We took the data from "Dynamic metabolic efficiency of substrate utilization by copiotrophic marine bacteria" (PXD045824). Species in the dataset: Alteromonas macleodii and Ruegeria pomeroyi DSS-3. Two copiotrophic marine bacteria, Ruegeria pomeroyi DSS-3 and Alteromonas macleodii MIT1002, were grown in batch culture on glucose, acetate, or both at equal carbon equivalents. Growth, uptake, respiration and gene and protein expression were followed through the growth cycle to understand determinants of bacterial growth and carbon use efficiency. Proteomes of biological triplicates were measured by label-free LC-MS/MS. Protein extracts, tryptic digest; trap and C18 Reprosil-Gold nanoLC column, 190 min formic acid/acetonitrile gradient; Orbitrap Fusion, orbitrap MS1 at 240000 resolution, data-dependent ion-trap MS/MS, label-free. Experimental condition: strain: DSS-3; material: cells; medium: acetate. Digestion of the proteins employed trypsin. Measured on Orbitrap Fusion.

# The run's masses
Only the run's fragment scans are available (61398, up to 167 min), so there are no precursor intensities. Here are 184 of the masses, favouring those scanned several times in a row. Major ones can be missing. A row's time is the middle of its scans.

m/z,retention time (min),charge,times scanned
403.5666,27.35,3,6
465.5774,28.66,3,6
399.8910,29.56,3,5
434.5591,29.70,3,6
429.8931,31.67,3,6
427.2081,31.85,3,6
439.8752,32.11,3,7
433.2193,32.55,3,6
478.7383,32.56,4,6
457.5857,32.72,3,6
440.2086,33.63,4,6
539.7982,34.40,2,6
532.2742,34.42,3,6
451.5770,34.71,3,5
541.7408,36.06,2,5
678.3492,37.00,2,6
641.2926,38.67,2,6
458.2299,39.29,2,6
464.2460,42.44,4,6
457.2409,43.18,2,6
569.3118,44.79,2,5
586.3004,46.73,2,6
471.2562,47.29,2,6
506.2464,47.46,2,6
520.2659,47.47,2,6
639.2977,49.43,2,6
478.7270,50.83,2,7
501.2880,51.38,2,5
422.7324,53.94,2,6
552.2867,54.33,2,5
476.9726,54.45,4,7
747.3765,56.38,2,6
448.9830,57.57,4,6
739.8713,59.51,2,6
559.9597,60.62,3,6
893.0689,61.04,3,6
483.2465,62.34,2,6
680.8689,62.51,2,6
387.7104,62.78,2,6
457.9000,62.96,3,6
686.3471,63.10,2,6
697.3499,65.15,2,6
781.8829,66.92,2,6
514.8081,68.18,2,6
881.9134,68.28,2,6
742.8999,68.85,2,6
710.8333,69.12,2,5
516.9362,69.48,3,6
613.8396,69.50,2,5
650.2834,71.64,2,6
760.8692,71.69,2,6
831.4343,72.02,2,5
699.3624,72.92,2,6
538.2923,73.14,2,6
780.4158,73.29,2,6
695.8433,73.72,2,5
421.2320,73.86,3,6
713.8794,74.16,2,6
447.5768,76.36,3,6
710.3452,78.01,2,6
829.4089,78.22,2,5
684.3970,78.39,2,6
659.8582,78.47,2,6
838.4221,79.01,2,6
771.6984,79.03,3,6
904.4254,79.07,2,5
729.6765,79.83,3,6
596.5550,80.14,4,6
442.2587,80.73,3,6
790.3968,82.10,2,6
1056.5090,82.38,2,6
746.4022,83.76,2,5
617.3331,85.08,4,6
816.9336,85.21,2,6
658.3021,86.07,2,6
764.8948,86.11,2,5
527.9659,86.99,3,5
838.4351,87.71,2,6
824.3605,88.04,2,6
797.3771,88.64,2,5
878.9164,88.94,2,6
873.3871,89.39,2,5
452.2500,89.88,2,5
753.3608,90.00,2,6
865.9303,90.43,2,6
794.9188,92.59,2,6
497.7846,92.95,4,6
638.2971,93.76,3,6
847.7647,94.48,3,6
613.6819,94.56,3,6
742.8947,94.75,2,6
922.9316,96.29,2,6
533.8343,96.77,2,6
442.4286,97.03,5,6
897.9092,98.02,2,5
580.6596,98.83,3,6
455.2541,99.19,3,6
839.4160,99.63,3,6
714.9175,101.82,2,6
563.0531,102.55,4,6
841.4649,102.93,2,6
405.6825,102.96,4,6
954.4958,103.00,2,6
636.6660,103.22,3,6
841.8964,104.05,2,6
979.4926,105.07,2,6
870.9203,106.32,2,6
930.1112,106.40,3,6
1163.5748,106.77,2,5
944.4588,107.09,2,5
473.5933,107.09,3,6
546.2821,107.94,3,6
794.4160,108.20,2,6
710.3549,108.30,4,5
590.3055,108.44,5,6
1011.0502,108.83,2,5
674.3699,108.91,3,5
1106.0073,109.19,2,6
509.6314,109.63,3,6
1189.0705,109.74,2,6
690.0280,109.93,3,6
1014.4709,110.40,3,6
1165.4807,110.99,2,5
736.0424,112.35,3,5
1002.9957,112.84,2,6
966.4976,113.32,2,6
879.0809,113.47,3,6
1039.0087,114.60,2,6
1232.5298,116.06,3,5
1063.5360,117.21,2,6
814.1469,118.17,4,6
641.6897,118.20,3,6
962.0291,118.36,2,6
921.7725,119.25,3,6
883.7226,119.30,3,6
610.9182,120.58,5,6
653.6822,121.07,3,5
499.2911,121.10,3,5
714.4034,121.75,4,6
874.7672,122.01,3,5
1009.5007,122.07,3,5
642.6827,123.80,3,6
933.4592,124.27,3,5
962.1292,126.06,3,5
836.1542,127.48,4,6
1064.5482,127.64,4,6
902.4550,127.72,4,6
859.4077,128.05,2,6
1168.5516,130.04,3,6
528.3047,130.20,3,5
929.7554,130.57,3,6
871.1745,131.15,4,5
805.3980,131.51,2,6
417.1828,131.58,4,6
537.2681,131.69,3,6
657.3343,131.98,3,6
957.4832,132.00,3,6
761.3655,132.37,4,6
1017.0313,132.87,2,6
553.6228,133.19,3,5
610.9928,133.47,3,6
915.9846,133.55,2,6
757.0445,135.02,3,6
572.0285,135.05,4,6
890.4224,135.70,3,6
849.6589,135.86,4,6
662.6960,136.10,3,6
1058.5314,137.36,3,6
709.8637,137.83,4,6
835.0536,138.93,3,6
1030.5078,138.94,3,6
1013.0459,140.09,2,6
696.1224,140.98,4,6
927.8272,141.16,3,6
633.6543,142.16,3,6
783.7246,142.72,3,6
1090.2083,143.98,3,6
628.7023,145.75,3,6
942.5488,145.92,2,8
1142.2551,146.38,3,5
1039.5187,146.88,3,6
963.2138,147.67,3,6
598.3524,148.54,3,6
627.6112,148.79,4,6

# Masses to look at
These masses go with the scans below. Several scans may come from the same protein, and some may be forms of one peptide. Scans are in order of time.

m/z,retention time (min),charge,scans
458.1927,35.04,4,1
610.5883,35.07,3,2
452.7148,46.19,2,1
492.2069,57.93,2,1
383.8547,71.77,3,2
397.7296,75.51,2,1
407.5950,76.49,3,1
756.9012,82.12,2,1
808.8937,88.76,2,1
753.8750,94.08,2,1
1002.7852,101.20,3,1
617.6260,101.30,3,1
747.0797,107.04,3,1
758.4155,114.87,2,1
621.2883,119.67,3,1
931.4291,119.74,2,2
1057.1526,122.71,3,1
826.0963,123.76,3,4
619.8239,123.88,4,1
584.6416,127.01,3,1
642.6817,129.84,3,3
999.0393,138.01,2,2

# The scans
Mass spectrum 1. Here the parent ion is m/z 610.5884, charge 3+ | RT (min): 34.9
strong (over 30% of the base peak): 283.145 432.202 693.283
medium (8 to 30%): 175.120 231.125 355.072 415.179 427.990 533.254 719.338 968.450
Ion assignments:
175.120	y1+
432.202	y3+
533.254	y4+
693.283	y5+
415.179	y3-NH3+
283.145	a2+
Best candidate: FYKHESC[Carbamidomethyl]GQC[Carbamidomethyl]TPC[Carbamidomethyl]R (highly likely, 90%)
Source protein: NADH-quinone oxidoreductase subunit F (nuoF, Q5LPS2)

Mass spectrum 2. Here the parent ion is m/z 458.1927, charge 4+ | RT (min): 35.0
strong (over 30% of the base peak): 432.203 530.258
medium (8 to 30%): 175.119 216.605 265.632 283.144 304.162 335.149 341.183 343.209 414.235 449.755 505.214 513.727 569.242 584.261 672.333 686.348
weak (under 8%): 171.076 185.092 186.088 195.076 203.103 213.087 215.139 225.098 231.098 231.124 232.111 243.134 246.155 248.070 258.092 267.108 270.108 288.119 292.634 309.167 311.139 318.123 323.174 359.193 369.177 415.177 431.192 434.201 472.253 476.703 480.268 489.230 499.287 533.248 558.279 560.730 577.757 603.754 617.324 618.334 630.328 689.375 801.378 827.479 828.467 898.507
Same neutral mass as scan 1, in a different charge state and at about the same time. Recurring here: scan 1's y1+, y3+ and y4+.
Ion assignments:
175.119	y1+
335.149	y2+
432.203	y3+
216.605	y3++
533.248	y4+
311.139	b2+
476.703	b7++
505.214	b8++
569.242	b9++
318.123	y2-NH3+
415.177	y3-NH3+
558.279	b4-H2O+
560.730	b9-NH3++
283.144	a2+
Best candidate: FYKHESC[Carbamidomethyl]GQC[Carbamidomethyl]TPC[Carbamidomethyl]R (almost certain, 99%)
Source protein: NADH-quinone oxidoreductase subunit F (nuoF, Q5LPS2)

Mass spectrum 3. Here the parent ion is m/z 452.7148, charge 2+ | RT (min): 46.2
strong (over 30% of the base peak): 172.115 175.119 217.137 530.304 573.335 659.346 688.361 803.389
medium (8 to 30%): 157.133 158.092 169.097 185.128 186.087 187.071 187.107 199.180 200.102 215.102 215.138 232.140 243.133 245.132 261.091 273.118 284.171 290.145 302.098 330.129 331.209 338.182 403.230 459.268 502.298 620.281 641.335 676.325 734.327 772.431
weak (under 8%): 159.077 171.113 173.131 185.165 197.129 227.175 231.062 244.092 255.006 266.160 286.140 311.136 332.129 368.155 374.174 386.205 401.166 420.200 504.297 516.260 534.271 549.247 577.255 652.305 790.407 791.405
Ion assignments:
175.119	y1+
232.140	y2+
420.200	y4+
549.247	y5+
620.281	y6+
734.327	y7+
171.113	b2+
158.092	y1-NH3+
338.182	b4-H2O+
Best candidate: GLNAEMGGR (highly likely, 90%)
Source protein: Translocation and assembly module TamB C-terminal domain-containing protein (SPO0867, Q5LV35)
Likely co-fragmented peptide: VDDAVIDR (2+), giving b2+ 215.102, y2+ 290.145, b3+ 330.129, b4+ 401.166, y3+ 403.230, y4+ 502.298, y5+ 573.335, y6+ 688.361, y7+ 803.389

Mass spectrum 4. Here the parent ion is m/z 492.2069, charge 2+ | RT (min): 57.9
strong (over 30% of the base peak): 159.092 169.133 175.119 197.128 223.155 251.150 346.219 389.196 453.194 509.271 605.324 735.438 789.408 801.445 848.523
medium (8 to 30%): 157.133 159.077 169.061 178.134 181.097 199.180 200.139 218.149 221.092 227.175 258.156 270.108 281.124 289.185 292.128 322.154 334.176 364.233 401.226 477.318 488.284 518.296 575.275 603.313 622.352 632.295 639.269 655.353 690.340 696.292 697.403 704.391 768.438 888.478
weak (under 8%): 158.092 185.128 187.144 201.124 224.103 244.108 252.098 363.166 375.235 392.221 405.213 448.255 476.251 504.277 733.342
Ion assignments:
175.119	y1+
322.154	y2+
453.194	y3+
639.269	y4+
696.292	y5+
158.092	y1-NH3+
258.156	y2-CH4SO+
389.196	y3-CH4SO+
575.275	y4-CH4SO+
632.295	y5-CH4SO+
733.342	y6-CH4SO+
169.061	b2-H2O+
270.108	b3-H2O+
159.077	a2+
159.092	imm. W
Best candidate: EGTGWMM[Oxidation]R (highly likely, 85%); something unlisted (less likely, 15%)
Source protein: NADH-quinone oxidoreductase subunit F (nuoF, Q5LPS2)

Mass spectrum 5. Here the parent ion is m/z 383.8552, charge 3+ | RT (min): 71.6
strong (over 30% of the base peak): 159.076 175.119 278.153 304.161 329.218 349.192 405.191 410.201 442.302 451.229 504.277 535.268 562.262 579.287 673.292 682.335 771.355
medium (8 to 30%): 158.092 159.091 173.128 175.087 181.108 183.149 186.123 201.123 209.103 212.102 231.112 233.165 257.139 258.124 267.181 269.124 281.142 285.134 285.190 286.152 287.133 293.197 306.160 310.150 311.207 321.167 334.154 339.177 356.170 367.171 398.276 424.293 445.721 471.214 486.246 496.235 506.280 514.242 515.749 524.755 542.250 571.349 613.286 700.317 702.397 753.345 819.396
Ion assignments:
278.153	y2+
349.192	y3+
535.268	y4+
682.335	y5+
819.396	y6+
410.201	y6++
445.721	y7++
524.755	y9++
159.076	b2+
515.749	y9-H2O++
310.150	internal TAH
356.170	internal AHF
367.171	internal GTAH
405.191	internal FWA
471.214	internal HFW
542.250	internal AHFW
159.091	imm. W
Best candidate: TGTAHFWAMK (almost certain, 99%)
Source protein: Succinate dehydrogenase hydrophobic membrane anchor subunit (sdhD, Q5LXE9)
Likely co-fragmented peptide: KTVLEQFER (3+), giving y1+ 175.119, y2+ 304.161, b3+ 329.218, b4+ 442.302, y3+ 451.229, y4+ 579.287

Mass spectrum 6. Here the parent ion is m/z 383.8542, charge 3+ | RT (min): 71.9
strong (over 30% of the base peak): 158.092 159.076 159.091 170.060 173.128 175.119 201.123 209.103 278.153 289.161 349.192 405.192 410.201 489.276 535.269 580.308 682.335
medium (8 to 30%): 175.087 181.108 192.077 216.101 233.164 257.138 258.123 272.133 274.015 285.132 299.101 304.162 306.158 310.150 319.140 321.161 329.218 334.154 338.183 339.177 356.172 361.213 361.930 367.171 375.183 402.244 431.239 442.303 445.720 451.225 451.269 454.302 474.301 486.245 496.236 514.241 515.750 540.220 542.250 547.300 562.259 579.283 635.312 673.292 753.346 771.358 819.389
Same precursor as scan 5 and at about the same time. Shared peaks include that scan's b2+, y2+, y3+, y4+, y5+, y6+, y6++ and y7++.
Ion assignments:
278.153	y2+
349.192	y3+
535.269	y4+
682.335	y5+
819.389	y6+
410.201	y6++
445.720	y7++
159.076	b2+
515.750	y9-H2O++
310.150	internal TAH
356.172	internal AHF
367.171	internal GTAH
405.192	internal FWA
542.250	internal AHFW
159.091	imm. W
Best candidate: TGTAHFWAMK (almost certain, 99%)
Source protein: Succinate dehydrogenase hydrophobic membrane anchor subunit (sdhD, Q5LXE9)
Likely co-fragmented peptide: GPAHLALSLGGR (3+), giving y1+ 175.119, y3+ 289.161, y4+ 402.244, y5+ 489.276, b6+ 547.300

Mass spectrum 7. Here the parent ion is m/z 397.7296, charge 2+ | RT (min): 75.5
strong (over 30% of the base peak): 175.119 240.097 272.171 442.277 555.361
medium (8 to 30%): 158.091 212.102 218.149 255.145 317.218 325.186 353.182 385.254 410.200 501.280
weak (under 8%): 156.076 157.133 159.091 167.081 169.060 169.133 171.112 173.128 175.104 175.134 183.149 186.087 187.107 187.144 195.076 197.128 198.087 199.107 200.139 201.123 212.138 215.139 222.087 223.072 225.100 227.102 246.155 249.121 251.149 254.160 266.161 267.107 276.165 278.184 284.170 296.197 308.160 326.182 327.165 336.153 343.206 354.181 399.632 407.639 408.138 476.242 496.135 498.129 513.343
Ion assignments:
175.119	y1+
272.171	y2+
442.277	y4+
353.182	b4+
158.091	y1-NH3+
254.160	y2-H2O+
255.145	y2-NH3+
336.153	b4-NH3+
325.186	a4+
171.112	internal AV
Best candidate: [Gln->pyro-Glu]-QAAVLGPR (about even, 40%); [Gln->pyro-Glu]-QAAVGLPR (less likely, 30%); something unlisted (less likely, 30%)
Source protein: a variant or close relative of VWA domain containing CoxE-like family protein (SPO2644, Q5LQ52), if the peptide is right

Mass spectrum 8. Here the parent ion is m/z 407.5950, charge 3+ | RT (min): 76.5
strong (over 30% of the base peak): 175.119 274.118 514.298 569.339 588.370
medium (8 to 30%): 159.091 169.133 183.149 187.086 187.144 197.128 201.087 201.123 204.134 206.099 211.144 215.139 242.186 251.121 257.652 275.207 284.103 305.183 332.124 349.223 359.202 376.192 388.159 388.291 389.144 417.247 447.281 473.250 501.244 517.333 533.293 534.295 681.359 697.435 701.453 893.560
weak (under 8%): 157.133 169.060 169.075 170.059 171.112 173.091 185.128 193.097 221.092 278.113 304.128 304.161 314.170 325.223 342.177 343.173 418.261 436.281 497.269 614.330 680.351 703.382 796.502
Ion assignments:
175.119	y1+
359.202	y3+
569.339	y5+
697.435	y6+
349.223	y6++
796.502	y7+
893.560	y8+
447.281	y8++
215.139	b2+
342.177	y3-NH3+
197.128	b2-H2O+
187.144	a2+
325.223	internal PVK
Best candidate: LTLPVKPIPSR (almost certain, 99%)
Source protein: VWA domain containing CoxE-like family protein (SPO2644, Q5LQ52)
Likely co-fragmented peptide: QGYGLIAEIKK (3+), giving y2+ 275.207, y3+ 388.291, y4+ 517.333, y5+ 588.370, y6+ 701.453

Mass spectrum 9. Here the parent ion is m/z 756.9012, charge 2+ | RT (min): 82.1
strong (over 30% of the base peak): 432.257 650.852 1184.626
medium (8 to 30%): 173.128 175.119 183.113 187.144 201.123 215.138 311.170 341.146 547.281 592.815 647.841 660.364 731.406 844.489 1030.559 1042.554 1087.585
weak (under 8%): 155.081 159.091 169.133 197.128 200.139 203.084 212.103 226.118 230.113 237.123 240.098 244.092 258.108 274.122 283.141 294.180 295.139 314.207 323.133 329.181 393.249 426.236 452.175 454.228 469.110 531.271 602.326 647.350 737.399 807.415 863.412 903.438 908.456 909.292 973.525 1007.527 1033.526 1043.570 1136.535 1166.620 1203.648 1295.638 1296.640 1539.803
Ion assignments:
175.119	y1+
432.257	y4+
547.281	y5+
660.364	y6+
731.406	y7+
844.489	y8+
973.525	y9+
1030.559	y10+
1087.585	y11+
1184.626	y12+
592.815	y12++
201.123	b2+
329.181	b3+
426.236	b4+
1166.620	y12-H2O+
1295.638	y13-NH3+
647.841	y13-H2O++
183.113	b2-H2O+
311.170	b3-H2O+
173.128	a2+
155.081	internal PG
212.103	internal PGG
226.118	internal QP
230.113	internal TQ
244.092	internal GGE
283.141	internal QPG
341.146	internal PGGE
454.228	internal PGGEL
1296.640	y13-NH3+ 13C
Best candidate: VTQPGGELALDGSLR (almost certain, 99%)
Source protein: Translocation and assembly module TamB C-terminal domain-containing protein (SPO0867, Q5LV35)

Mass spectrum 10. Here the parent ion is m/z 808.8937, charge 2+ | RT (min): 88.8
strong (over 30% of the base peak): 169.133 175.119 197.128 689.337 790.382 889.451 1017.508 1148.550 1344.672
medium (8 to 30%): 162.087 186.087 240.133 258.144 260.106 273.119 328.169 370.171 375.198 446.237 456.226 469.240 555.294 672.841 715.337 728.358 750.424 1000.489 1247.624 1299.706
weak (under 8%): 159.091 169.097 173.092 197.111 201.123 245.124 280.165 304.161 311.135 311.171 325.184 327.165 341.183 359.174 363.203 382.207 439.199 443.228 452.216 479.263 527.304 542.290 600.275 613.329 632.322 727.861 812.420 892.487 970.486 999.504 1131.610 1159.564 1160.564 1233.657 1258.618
Ion assignments:
175.119	y1+
304.161	y2+
375.198	y3+
446.237	y4+
689.337	y6+
790.382	y7+
889.451	y8+
1017.508	y9+
1148.550	y10+
1247.624	y11+
1344.672	y12+
672.841	y12++
273.119	b3+
370.171	b4+
469.240	b5+
600.275	b6+
999.504	y9-H2O+
1000.489	y9-NH3+
727.861	y13-H2O++
728.358	y13-NH3++
452.216	b5-NH3+
245.124	a3+
169.133	internal PV-CO
186.087	internal GQ
197.128	internal PV
201.123	internal VT
240.133	internal VTG-H2O
258.144	internal VTG
260.106	internal MQ
325.184	internal QPV
328.169	internal PVM
359.174	internal VMQ
382.207	internal GQPV
456.226	internal QPVM
555.294	internal PVMQV
159.091	imm. W
Best candidate: SGQPVMQVTGWAAER (almost certain, 99%)
Source protein: Holo-[acyl-carrier-protein] synthase (acpS, Q5LNK3)

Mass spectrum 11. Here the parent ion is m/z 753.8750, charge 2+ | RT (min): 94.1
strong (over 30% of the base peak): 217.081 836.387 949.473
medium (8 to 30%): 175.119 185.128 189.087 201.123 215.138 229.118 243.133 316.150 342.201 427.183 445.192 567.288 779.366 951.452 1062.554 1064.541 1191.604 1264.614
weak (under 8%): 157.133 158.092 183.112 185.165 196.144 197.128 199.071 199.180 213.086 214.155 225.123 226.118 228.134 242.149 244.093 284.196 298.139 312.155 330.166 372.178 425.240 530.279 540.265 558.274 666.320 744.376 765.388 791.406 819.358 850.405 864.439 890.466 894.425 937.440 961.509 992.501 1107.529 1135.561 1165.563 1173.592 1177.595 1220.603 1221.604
Ion assignments:
175.119	y1+
567.288	y5+
779.366	y7+
836.387	y8+
949.473	y9+
1062.554	y10+
1191.604	y11+
217.081	b2+
316.150	b3+
445.192	b4+
558.274	b5+
158.092	y1-NH3+
819.358	y8-NH3+
1173.592	y11-H2O+
199.071	b2-H2O+
298.139	b3-H2O+
427.183	b4-H2O+
540.265	b5-H2O+
189.087	a2+
530.279	a5+
201.123	internal EV-CO
213.086	internal PD
215.138	internal EL-CO
225.123	internal EL-H2O
229.118	internal EV
243.133	internal EL
284.196	internal LLG
342.201	internal VEL
Best candidate: SEVELLGPDSSFAR (almost certain, 99%)
Source protein: Translocation and assembly module TamB C-terminal domain-containing protein (SPO0867, Q5LV35)

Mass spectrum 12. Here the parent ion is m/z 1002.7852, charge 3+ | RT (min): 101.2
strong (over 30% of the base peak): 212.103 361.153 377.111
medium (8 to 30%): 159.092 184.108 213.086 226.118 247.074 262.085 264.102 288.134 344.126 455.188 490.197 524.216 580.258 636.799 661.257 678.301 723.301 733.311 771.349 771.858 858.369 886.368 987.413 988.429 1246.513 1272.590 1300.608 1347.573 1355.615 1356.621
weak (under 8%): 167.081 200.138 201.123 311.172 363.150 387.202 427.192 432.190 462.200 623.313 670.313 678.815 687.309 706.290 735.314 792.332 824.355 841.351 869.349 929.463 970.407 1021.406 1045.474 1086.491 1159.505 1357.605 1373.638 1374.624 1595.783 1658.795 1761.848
Ion assignments: no assignments
Best candidate: no confident match
Some peaks fit a peptide that may have been co-isolated: TC[Carbamidomethyl]DIKDPSQNITWVTPQGGDGPNYPNM (3+), giving b2+ 262.085, y2+ 264.102, y3+ 361.153, b3+ 377.111, b4+ 490.197, y4+ 524.216, y6+ 735.314, y7+ 792.332, y10+ 1021.406, b10+ 1159.505, y12+ 1246.513, b11+ 1272.590, b12+ 1373.638, b14+ 1658.795

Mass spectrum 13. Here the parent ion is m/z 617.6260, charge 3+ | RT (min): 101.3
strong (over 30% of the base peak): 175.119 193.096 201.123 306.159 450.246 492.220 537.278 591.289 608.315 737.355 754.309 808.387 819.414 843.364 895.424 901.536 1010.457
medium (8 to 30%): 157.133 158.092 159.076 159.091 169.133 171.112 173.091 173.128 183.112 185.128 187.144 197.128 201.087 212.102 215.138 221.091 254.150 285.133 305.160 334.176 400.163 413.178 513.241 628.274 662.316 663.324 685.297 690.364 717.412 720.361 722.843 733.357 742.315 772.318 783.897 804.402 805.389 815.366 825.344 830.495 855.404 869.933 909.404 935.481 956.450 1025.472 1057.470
Ion assignments:
175.119	y1+
450.246	y4+
537.278	y5+
608.315	y6+
737.355	y7+
808.387	y8+
895.424	y9+
285.133	b2+
400.163	b3+
513.241	b4+
628.274	b5+
685.297	b6+
772.318	b7+
843.364	b8+
956.450	b9+
158.092	y1-NH3+
305.160	y2-NH3+
591.289	y6-NH3+
754.309	b7-H2O+
825.344	b8-H2O+
413.178	b8-H2O++
1025.472	b10-H2O+
815.366	a8+
157.133	internal AL-CO
159.076	internal SA
173.091	internal AE-CO
173.128	internal LS-CO
183.112	internal LS-H2O
185.128	internal AL
201.087	internal AE
201.123	internal LS
Best candidate: HFDLDGSALSAEASGAFR (almost certain, 99%)
Source protein: Translocation and assembly module TamB C-terminal domain-containing protein (SPO0867, Q5LV35)

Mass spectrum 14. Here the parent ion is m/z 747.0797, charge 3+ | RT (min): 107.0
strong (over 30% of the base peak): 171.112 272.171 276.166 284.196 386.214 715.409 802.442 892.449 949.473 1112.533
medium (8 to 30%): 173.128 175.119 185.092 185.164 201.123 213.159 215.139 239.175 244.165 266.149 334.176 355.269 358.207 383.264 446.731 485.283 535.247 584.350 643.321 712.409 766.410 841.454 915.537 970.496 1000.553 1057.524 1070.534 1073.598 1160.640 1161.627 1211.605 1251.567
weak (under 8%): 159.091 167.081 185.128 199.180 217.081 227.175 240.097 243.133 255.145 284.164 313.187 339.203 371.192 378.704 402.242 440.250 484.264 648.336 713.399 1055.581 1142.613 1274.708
Ion assignments:
175.119	y1+
715.409	y7+
358.207	y7++
802.442	y8+
915.537	y9+
1073.598	y11+
1160.640	y12+
201.123	b2+
1055.581	y11-H2O+
1142.613	y12-H2O+
173.128	a2+
Best candidate: VTPSVSGPLQLSGTLSPTATGLR (highly likely, 90%)
Source protein: Translocation and assembly module TamB C-terminal domain-containing protein (SPO0867, Q5LV35)
Likely co-fragmented peptide: AVLVYGPFLSGDTR (2+), giving b2+ 171.112, y2+ 276.166, b3+ 284.196, b4+ 383.264, y5+ 535.247, y6+ 648.336, y8+ 892.449, y9+ 949.473, y10+ 1112.533, y11+ 1211.605

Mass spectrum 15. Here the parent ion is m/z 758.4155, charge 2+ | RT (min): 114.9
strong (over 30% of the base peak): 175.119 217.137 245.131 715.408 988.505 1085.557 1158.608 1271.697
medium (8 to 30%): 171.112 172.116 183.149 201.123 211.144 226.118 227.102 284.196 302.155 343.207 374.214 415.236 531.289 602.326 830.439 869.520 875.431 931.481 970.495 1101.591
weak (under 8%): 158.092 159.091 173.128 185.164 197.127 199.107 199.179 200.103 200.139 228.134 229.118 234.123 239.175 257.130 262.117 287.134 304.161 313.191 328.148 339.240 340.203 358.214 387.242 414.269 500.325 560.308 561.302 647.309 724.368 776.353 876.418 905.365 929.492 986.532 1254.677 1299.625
Ion assignments:
175.119	y1+
304.161	y2+
531.289	y4+
602.326	y5+
715.408	y6+
830.439	y7+
931.481	y8+
988.505	y9+
1101.591	y10+
1158.608	y11+
1271.697	y12+
245.131	b2+
358.214	b3+
415.236	b4+
158.092	y1-NH3+
287.134	y2-NH3+
970.495	y9-H2O+
1254.677	y12-NH3+
340.203	b3-H2O+
217.137	a2+
387.242	a4+
171.112	internal LG
200.139	internal NI-CO
201.123	internal DL-CO
228.134	internal NI
229.118	internal DL
284.196	internal ILG
Best candidate: MILGIGTDLANIER (almost certain, 99%)
Source protein: Holo-[acyl-carrier-protein] synthase (acpS, Q5LNK3)

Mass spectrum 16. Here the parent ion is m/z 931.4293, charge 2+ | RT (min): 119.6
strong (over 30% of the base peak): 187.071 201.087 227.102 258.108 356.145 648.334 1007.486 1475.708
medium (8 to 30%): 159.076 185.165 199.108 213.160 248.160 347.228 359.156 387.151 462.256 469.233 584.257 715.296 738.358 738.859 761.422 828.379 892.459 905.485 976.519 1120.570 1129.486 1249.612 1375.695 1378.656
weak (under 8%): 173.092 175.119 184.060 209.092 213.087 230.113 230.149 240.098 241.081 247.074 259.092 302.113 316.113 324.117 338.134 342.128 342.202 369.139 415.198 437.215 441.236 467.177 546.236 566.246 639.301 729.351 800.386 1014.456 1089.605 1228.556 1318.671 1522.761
Ion assignments:
248.160	y2+
347.228	y3+
462.256	y4+
648.334	y5+
761.422	y6+
892.459	y7+
1007.486	y8+
1120.570	y9+
1249.612	y10+
1378.656	y11+
1475.708	y12+
738.358	y12++
187.071	b2+
258.108	b3+
387.151	b4+
230.149	y2-H2O+
729.351	y12-H2O++
240.098	b3-H2O+
369.139	b4-H2O+
159.076	a2+
230.113	a3+
359.156	a4+
173.092	internal EA-CO
199.108	internal EP-CO
201.087	internal EA
209.092	internal EP-H2O
227.102	internal EP
241.081	internal EE-H2O
247.074	internal DM
259.092	internal EE
302.113	internal WD
338.134	internal EPE-H2O
356.145	internal EPE
415.198	internal LWD
469.233	internal PEEI
546.236	internal DMLW
584.257	internal PEEID
715.296	internal PEEIDM
738.859	y12++ 13C
Best candidate: GEAEPEEIDMLWDVTK (almost certain, 99%)
Source protein: NADH-quinone oxidoreductase subunit F (nuoF, Q5LPS2)

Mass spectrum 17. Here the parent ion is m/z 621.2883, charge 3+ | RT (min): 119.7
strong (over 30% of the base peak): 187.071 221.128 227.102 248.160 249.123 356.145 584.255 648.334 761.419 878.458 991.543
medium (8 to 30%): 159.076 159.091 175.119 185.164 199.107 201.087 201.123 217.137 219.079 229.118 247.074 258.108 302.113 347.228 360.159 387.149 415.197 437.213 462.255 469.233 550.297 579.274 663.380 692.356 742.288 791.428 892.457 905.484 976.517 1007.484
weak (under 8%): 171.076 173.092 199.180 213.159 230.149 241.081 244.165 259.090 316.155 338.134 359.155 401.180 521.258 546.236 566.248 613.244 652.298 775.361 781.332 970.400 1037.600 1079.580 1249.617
The same neutral mass as scan 16, in a different charge state and at about the same time. Recurring here: that scan's y2+, y3+, y4+, y5+, y6+, y7+, y8+ and y10+.
Ion assignments:
248.160	y2+
347.228	y3+
462.255	y4+
648.334	y5+
761.419	y6+
892.457	y7+
1007.484	y8+
1249.617	y10+
187.071	b2+
258.108	b3+
387.149	b4+
613.244	b6+
742.288	b7+
970.400	b9+
230.149	y2-H2O+
316.155	y5-NH3++
159.076	a2+
359.155	a4+
338.134	internal EPE-H2O
356.145	internal EPE
360.159	internal IDM
401.180	internal WDV
415.197	internal LWD
546.236	internal DMLW
584.255	internal PEEID
159.091	imm. W
Best candidate: GEAEPEEIDMLWDVTK (almost certain, 99%)
Source protein: NADH-quinone oxidoreductase subunit F (nuoF, Q5LPS2)

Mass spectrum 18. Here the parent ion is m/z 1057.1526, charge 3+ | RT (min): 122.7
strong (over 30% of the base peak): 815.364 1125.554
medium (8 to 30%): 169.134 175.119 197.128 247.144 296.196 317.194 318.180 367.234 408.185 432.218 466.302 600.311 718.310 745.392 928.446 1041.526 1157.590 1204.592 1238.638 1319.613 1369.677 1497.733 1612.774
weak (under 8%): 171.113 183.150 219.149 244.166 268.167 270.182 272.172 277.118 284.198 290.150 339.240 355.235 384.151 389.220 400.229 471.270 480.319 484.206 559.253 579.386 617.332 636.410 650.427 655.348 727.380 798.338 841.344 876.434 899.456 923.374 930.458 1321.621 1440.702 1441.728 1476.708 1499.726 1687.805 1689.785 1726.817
Ion assignments: no assignments
Best candidate: no peptide assigned
Some peaks fit a peptide that may have been co-isolated: VFAALDGAMLPEIADEAGAPR (2+), giving y1+ 175.119, b2+ 247.144, y2+ 272.172, b3+ 318.180, b4+ 389.220, y4+ 400.229, y5+ 471.270, y6+ 600.311, b6+ 617.332, b8+ 745.392, b9+ 876.434, y9+ 899.456, y11+ 1125.554, y12+ 1238.638, y13+ 1369.677, y15+ 1497.733, y16+ 1612.774

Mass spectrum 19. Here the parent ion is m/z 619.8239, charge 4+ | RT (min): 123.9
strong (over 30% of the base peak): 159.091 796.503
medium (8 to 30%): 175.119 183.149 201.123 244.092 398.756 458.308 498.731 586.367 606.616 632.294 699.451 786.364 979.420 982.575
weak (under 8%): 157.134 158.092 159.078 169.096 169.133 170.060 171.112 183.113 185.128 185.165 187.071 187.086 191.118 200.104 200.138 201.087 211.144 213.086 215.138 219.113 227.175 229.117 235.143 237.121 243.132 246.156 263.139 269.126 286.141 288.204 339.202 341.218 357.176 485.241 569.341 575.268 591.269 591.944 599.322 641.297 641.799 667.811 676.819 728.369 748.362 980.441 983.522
Ion assignments:
175.119	y1+
288.204	y2+
458.308	y4+
586.367	y5+
699.451	y6+
796.503	y7+
398.756	y7++
982.575	y8+
357.176	b3+
498.731	b9++
641.297	b12++
676.819	b13++
158.092	y1-NH3+
569.341	y5-NH3+
748.362	b7-NH3+
575.268	b11-NH3++
632.294	b12-H2O++
667.811	b13-H2O++
200.138	a2+
157.134	internal AL-CO
159.078	internal EG-CO
171.112	internal LG
183.149	internal PI-CO
185.128	internal AL
187.071	internal EG
201.123	internal VE-CO
211.144	internal PI
215.138	internal TI
227.175	internal LI
229.117	internal VE
244.092	internal GDA
286.141	internal VEG
339.202	internal PIQ
159.091	imm. W
641.799	b12++ 13C
Best candidate: QVEGHTIC[Carbamidomethyl]ALGDAAAWPIQGLIR (almost certain, 99%)
Source protein: NADH-quinone oxidoreductase subunit F (nuoF, Q5LPS2)
Likely co-fragmented peptide: SGPVKDSDIEQDLLAALETHSVR (4+), giving y5+ 599.322, y6+ 728.369, b8+ 786.364, y9+ 983.522

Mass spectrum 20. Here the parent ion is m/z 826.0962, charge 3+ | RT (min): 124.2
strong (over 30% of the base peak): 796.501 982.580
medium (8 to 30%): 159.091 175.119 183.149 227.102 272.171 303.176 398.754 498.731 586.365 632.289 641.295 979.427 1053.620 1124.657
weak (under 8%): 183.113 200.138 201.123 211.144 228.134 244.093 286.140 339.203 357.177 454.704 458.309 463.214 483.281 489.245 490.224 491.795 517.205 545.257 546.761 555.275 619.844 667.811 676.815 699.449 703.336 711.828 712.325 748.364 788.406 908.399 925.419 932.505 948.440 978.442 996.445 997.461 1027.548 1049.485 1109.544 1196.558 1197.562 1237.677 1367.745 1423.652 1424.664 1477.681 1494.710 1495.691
The same neutral mass as scan 19, at another charge and at about the same time. Shared peaks include scan 19's b13++, y1+, y4+, y5+, y6+, y7+, y7++ and y8+.
Ion assignments:
175.119	y1+
458.309	y4+
586.365	y5+
699.449	y6+
796.501	y7+
398.754	y7++
982.580	y8+
491.795	y8++
1053.620	y9+
1124.657	y10+
1367.745	y13+
228.134	b2+
357.177	b3+
925.419	b8+
463.214	b8++
996.445	b9+
498.731	b9++
1109.544	b10+
555.275	b10++
641.295	b12++
676.815	b13++
1423.652	b14+
712.325	b14++
1494.710	b15+
483.281	y8-NH3++
748.364	b7-NH3+
908.399	b8-NH3+
454.704	b8-NH3++
978.442	b9-H2O+
979.427	b9-NH3+
490.224	b9-NH3++
546.761	b10-NH3++
632.289	b12-H2O++
667.811	b13-H2O++
703.336	b14-H2O++
1477.681	b15-NH3+
200.138	a2+
183.149	internal PI-CO
211.144	internal PI
244.093	internal GDA
286.140	internal VEG
339.203	internal PIQ
159.091	imm. W
1424.664	b14+ 13C
Best candidate: QVEGHTIC[Carbamidomethyl]ALGDAAAWPIQGLIR (almost certain, 99%)
Source protein: NADH-quinone oxidoreductase subunit F (nuoF, Q5LPS2)

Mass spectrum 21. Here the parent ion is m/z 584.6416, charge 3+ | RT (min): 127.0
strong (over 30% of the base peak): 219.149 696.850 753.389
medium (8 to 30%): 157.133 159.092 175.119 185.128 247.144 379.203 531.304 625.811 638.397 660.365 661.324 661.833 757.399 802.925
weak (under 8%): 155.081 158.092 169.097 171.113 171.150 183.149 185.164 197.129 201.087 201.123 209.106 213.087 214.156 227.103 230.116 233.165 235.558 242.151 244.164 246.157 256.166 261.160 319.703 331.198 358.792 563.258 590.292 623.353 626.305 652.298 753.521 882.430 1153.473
Ion assignments: no assignments
Best candidate: unidentified

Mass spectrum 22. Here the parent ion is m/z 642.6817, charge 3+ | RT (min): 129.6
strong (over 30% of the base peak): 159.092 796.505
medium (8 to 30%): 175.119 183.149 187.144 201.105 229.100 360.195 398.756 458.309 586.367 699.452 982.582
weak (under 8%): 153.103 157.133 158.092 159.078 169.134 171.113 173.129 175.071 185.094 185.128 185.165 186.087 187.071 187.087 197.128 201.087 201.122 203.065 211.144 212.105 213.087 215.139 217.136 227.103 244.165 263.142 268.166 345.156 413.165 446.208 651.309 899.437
Compared with scan 19, this peptide measures about 550.24 Da lighter. Shared peaks include scan 19's y1+, y4+, y5+, y6+, y7+, y7++ and y8+.
Ion assignments:
175.119	y1+
458.309	y4+
586.367	y5+
699.452	y6+
796.505	y7+
398.756	y7++
982.582	y8+
215.139	b2+
446.208	b4+
158.092	y1-NH3+
197.128	b2-H2O+
187.144	a2+
157.133	internal AL-CO
159.078	internal DA-CO
171.113	internal LG
183.149	internal PI-CO
185.128	internal AL
186.087	internal QG
187.071	internal DA
211.144	internal PI
159.092	imm. W
Best candidate: TIC[Carbamidomethyl]ALGDAAAWPIQGLIR (highly likely, 90%)
Source protein: NADH-quinone oxidoreductase subunit F (nuoF, Q5LPS2)

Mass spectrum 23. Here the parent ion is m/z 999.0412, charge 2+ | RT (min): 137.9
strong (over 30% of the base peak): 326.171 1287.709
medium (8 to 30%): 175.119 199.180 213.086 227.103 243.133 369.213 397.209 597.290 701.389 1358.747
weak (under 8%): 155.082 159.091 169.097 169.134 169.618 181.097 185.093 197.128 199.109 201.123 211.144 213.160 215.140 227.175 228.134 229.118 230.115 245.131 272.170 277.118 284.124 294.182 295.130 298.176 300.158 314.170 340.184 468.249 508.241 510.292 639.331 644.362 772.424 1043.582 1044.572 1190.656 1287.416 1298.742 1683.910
Ion assignments:
175.119	y1+
644.362	y6+
701.389	y7+
772.424	y8+
1043.582	y11+
1190.656	y12+
1287.709	y13+
1358.747	y14+
1683.910	y17+
243.133	b2+
314.170	b3+
639.331	b6+
508.241	b5-H2O+
215.140	a2+
169.097	internal AP
185.093	internal PD-CO
201.123	internal DL-CO
213.086	internal PD
228.134	internal LGG
229.118	internal DL
284.124	internal APD
326.171	internal PDL
397.209	internal APDL
Best candidate: IEAPDLAPFSALAGLELGGR (almost certain, 99%)
Source protein: Translocation and assembly module TamB C-terminal domain-containing protein (SPO0867, Q5LV35)

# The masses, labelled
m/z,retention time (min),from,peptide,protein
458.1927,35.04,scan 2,FYKHESC[Carbamidomethyl]GQC[Carbamidomethyl]TPC[Carbamidomethyl]R,nuoF
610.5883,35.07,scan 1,FYKHESC[Carbamidomethyl]GQC[Carbamidomethyl]TPC[Carbamidomethyl]R,nuoF
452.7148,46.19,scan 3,GLNAEMGGR,Translocation and assembly module TamB C-terminal domain-containing protein (Q5LV35)
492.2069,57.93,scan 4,EGTGWMM[Oxidation]R,nuoF
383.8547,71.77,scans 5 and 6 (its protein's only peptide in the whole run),TGTAHFWAMK,sdhD (rests on one peptide)
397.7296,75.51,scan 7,[Gln->pyro-Glu]-QAAVLGPR (only a guess),"a variant or close relative of VWA domain containing CoxE-like family protein (Q5LQ52), if the peptide is right"
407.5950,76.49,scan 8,LTLPVKPIPSR,VWA domain containing CoxE-like family protein (Q5LQ52)
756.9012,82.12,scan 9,VTQPGGELALDGSLR,Translocation and assembly module TamB C-terminal domain-containing protein (Q5LV35)
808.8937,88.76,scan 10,SGQPVMQVTGWAAER,acpS
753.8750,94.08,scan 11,SEVELLGPDSSFAR,Translocation and assembly module TamB C-terminal domain-containing protein (Q5LV35)
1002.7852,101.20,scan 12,unassigned,-
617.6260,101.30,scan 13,HFDLDGSALSAEASGAFR,Translocation and assembly module TamB C-terminal domain-containing protein (Q5LV35)
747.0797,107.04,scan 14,VTPSVSGPLQLSGTLSPTATGLR,Translocation and assembly module TamB C-terminal domain-containing protein (Q5LV35)
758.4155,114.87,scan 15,MILGIGTDLANIER,acpS
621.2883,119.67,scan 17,GEAEPEEIDMLWDVTK,nuoF
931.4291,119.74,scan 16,GEAEPEEIDMLWDVTK,nuoF
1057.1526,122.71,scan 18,unassigned,-
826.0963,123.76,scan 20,QVEGHTIC[Carbamidomethyl]ALGDAAAWPIQGLIR,nuoF
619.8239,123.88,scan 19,QVEGHTIC[Carbamidomethyl]ALGDAAAWPIQGLIR,nuoF
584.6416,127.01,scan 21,unassigned,-
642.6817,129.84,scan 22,TIC[Carbamidomethyl]ALGDAAAWPIQGLIR,nuoF
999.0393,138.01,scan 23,IEAPDLAPFSALAGLELGGR,Translocation and assembly module TamB C-terminal domain-containing protein (Q5LV35)

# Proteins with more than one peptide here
- Scans 1, 2, 4, 16, 17, 19, 20 and 22: 5 peptides of NADH-quinone oxidoreductase subunit F (nuoF, Q5LPS2). These scans cover residues 341-362 and 370-408 of its 432 residues.
- Scans 3, 9, 11, 13, 14 and 23: 6 peptides of Translocation and assembly module TamB C-terminal domain-containing protein (SPO0867, Q5LV35). These scans cover residues 586-600, 710-729, 788-805, 823-859 and 1150-1158 of its 1360 residues.
- Scans 10 and 15: 2 peptides of Holo-[acyl-carrier-protein] synthase (acpS, Q5LNK3). These scans cover residues 1-14 and 83-97 of its 148 residues.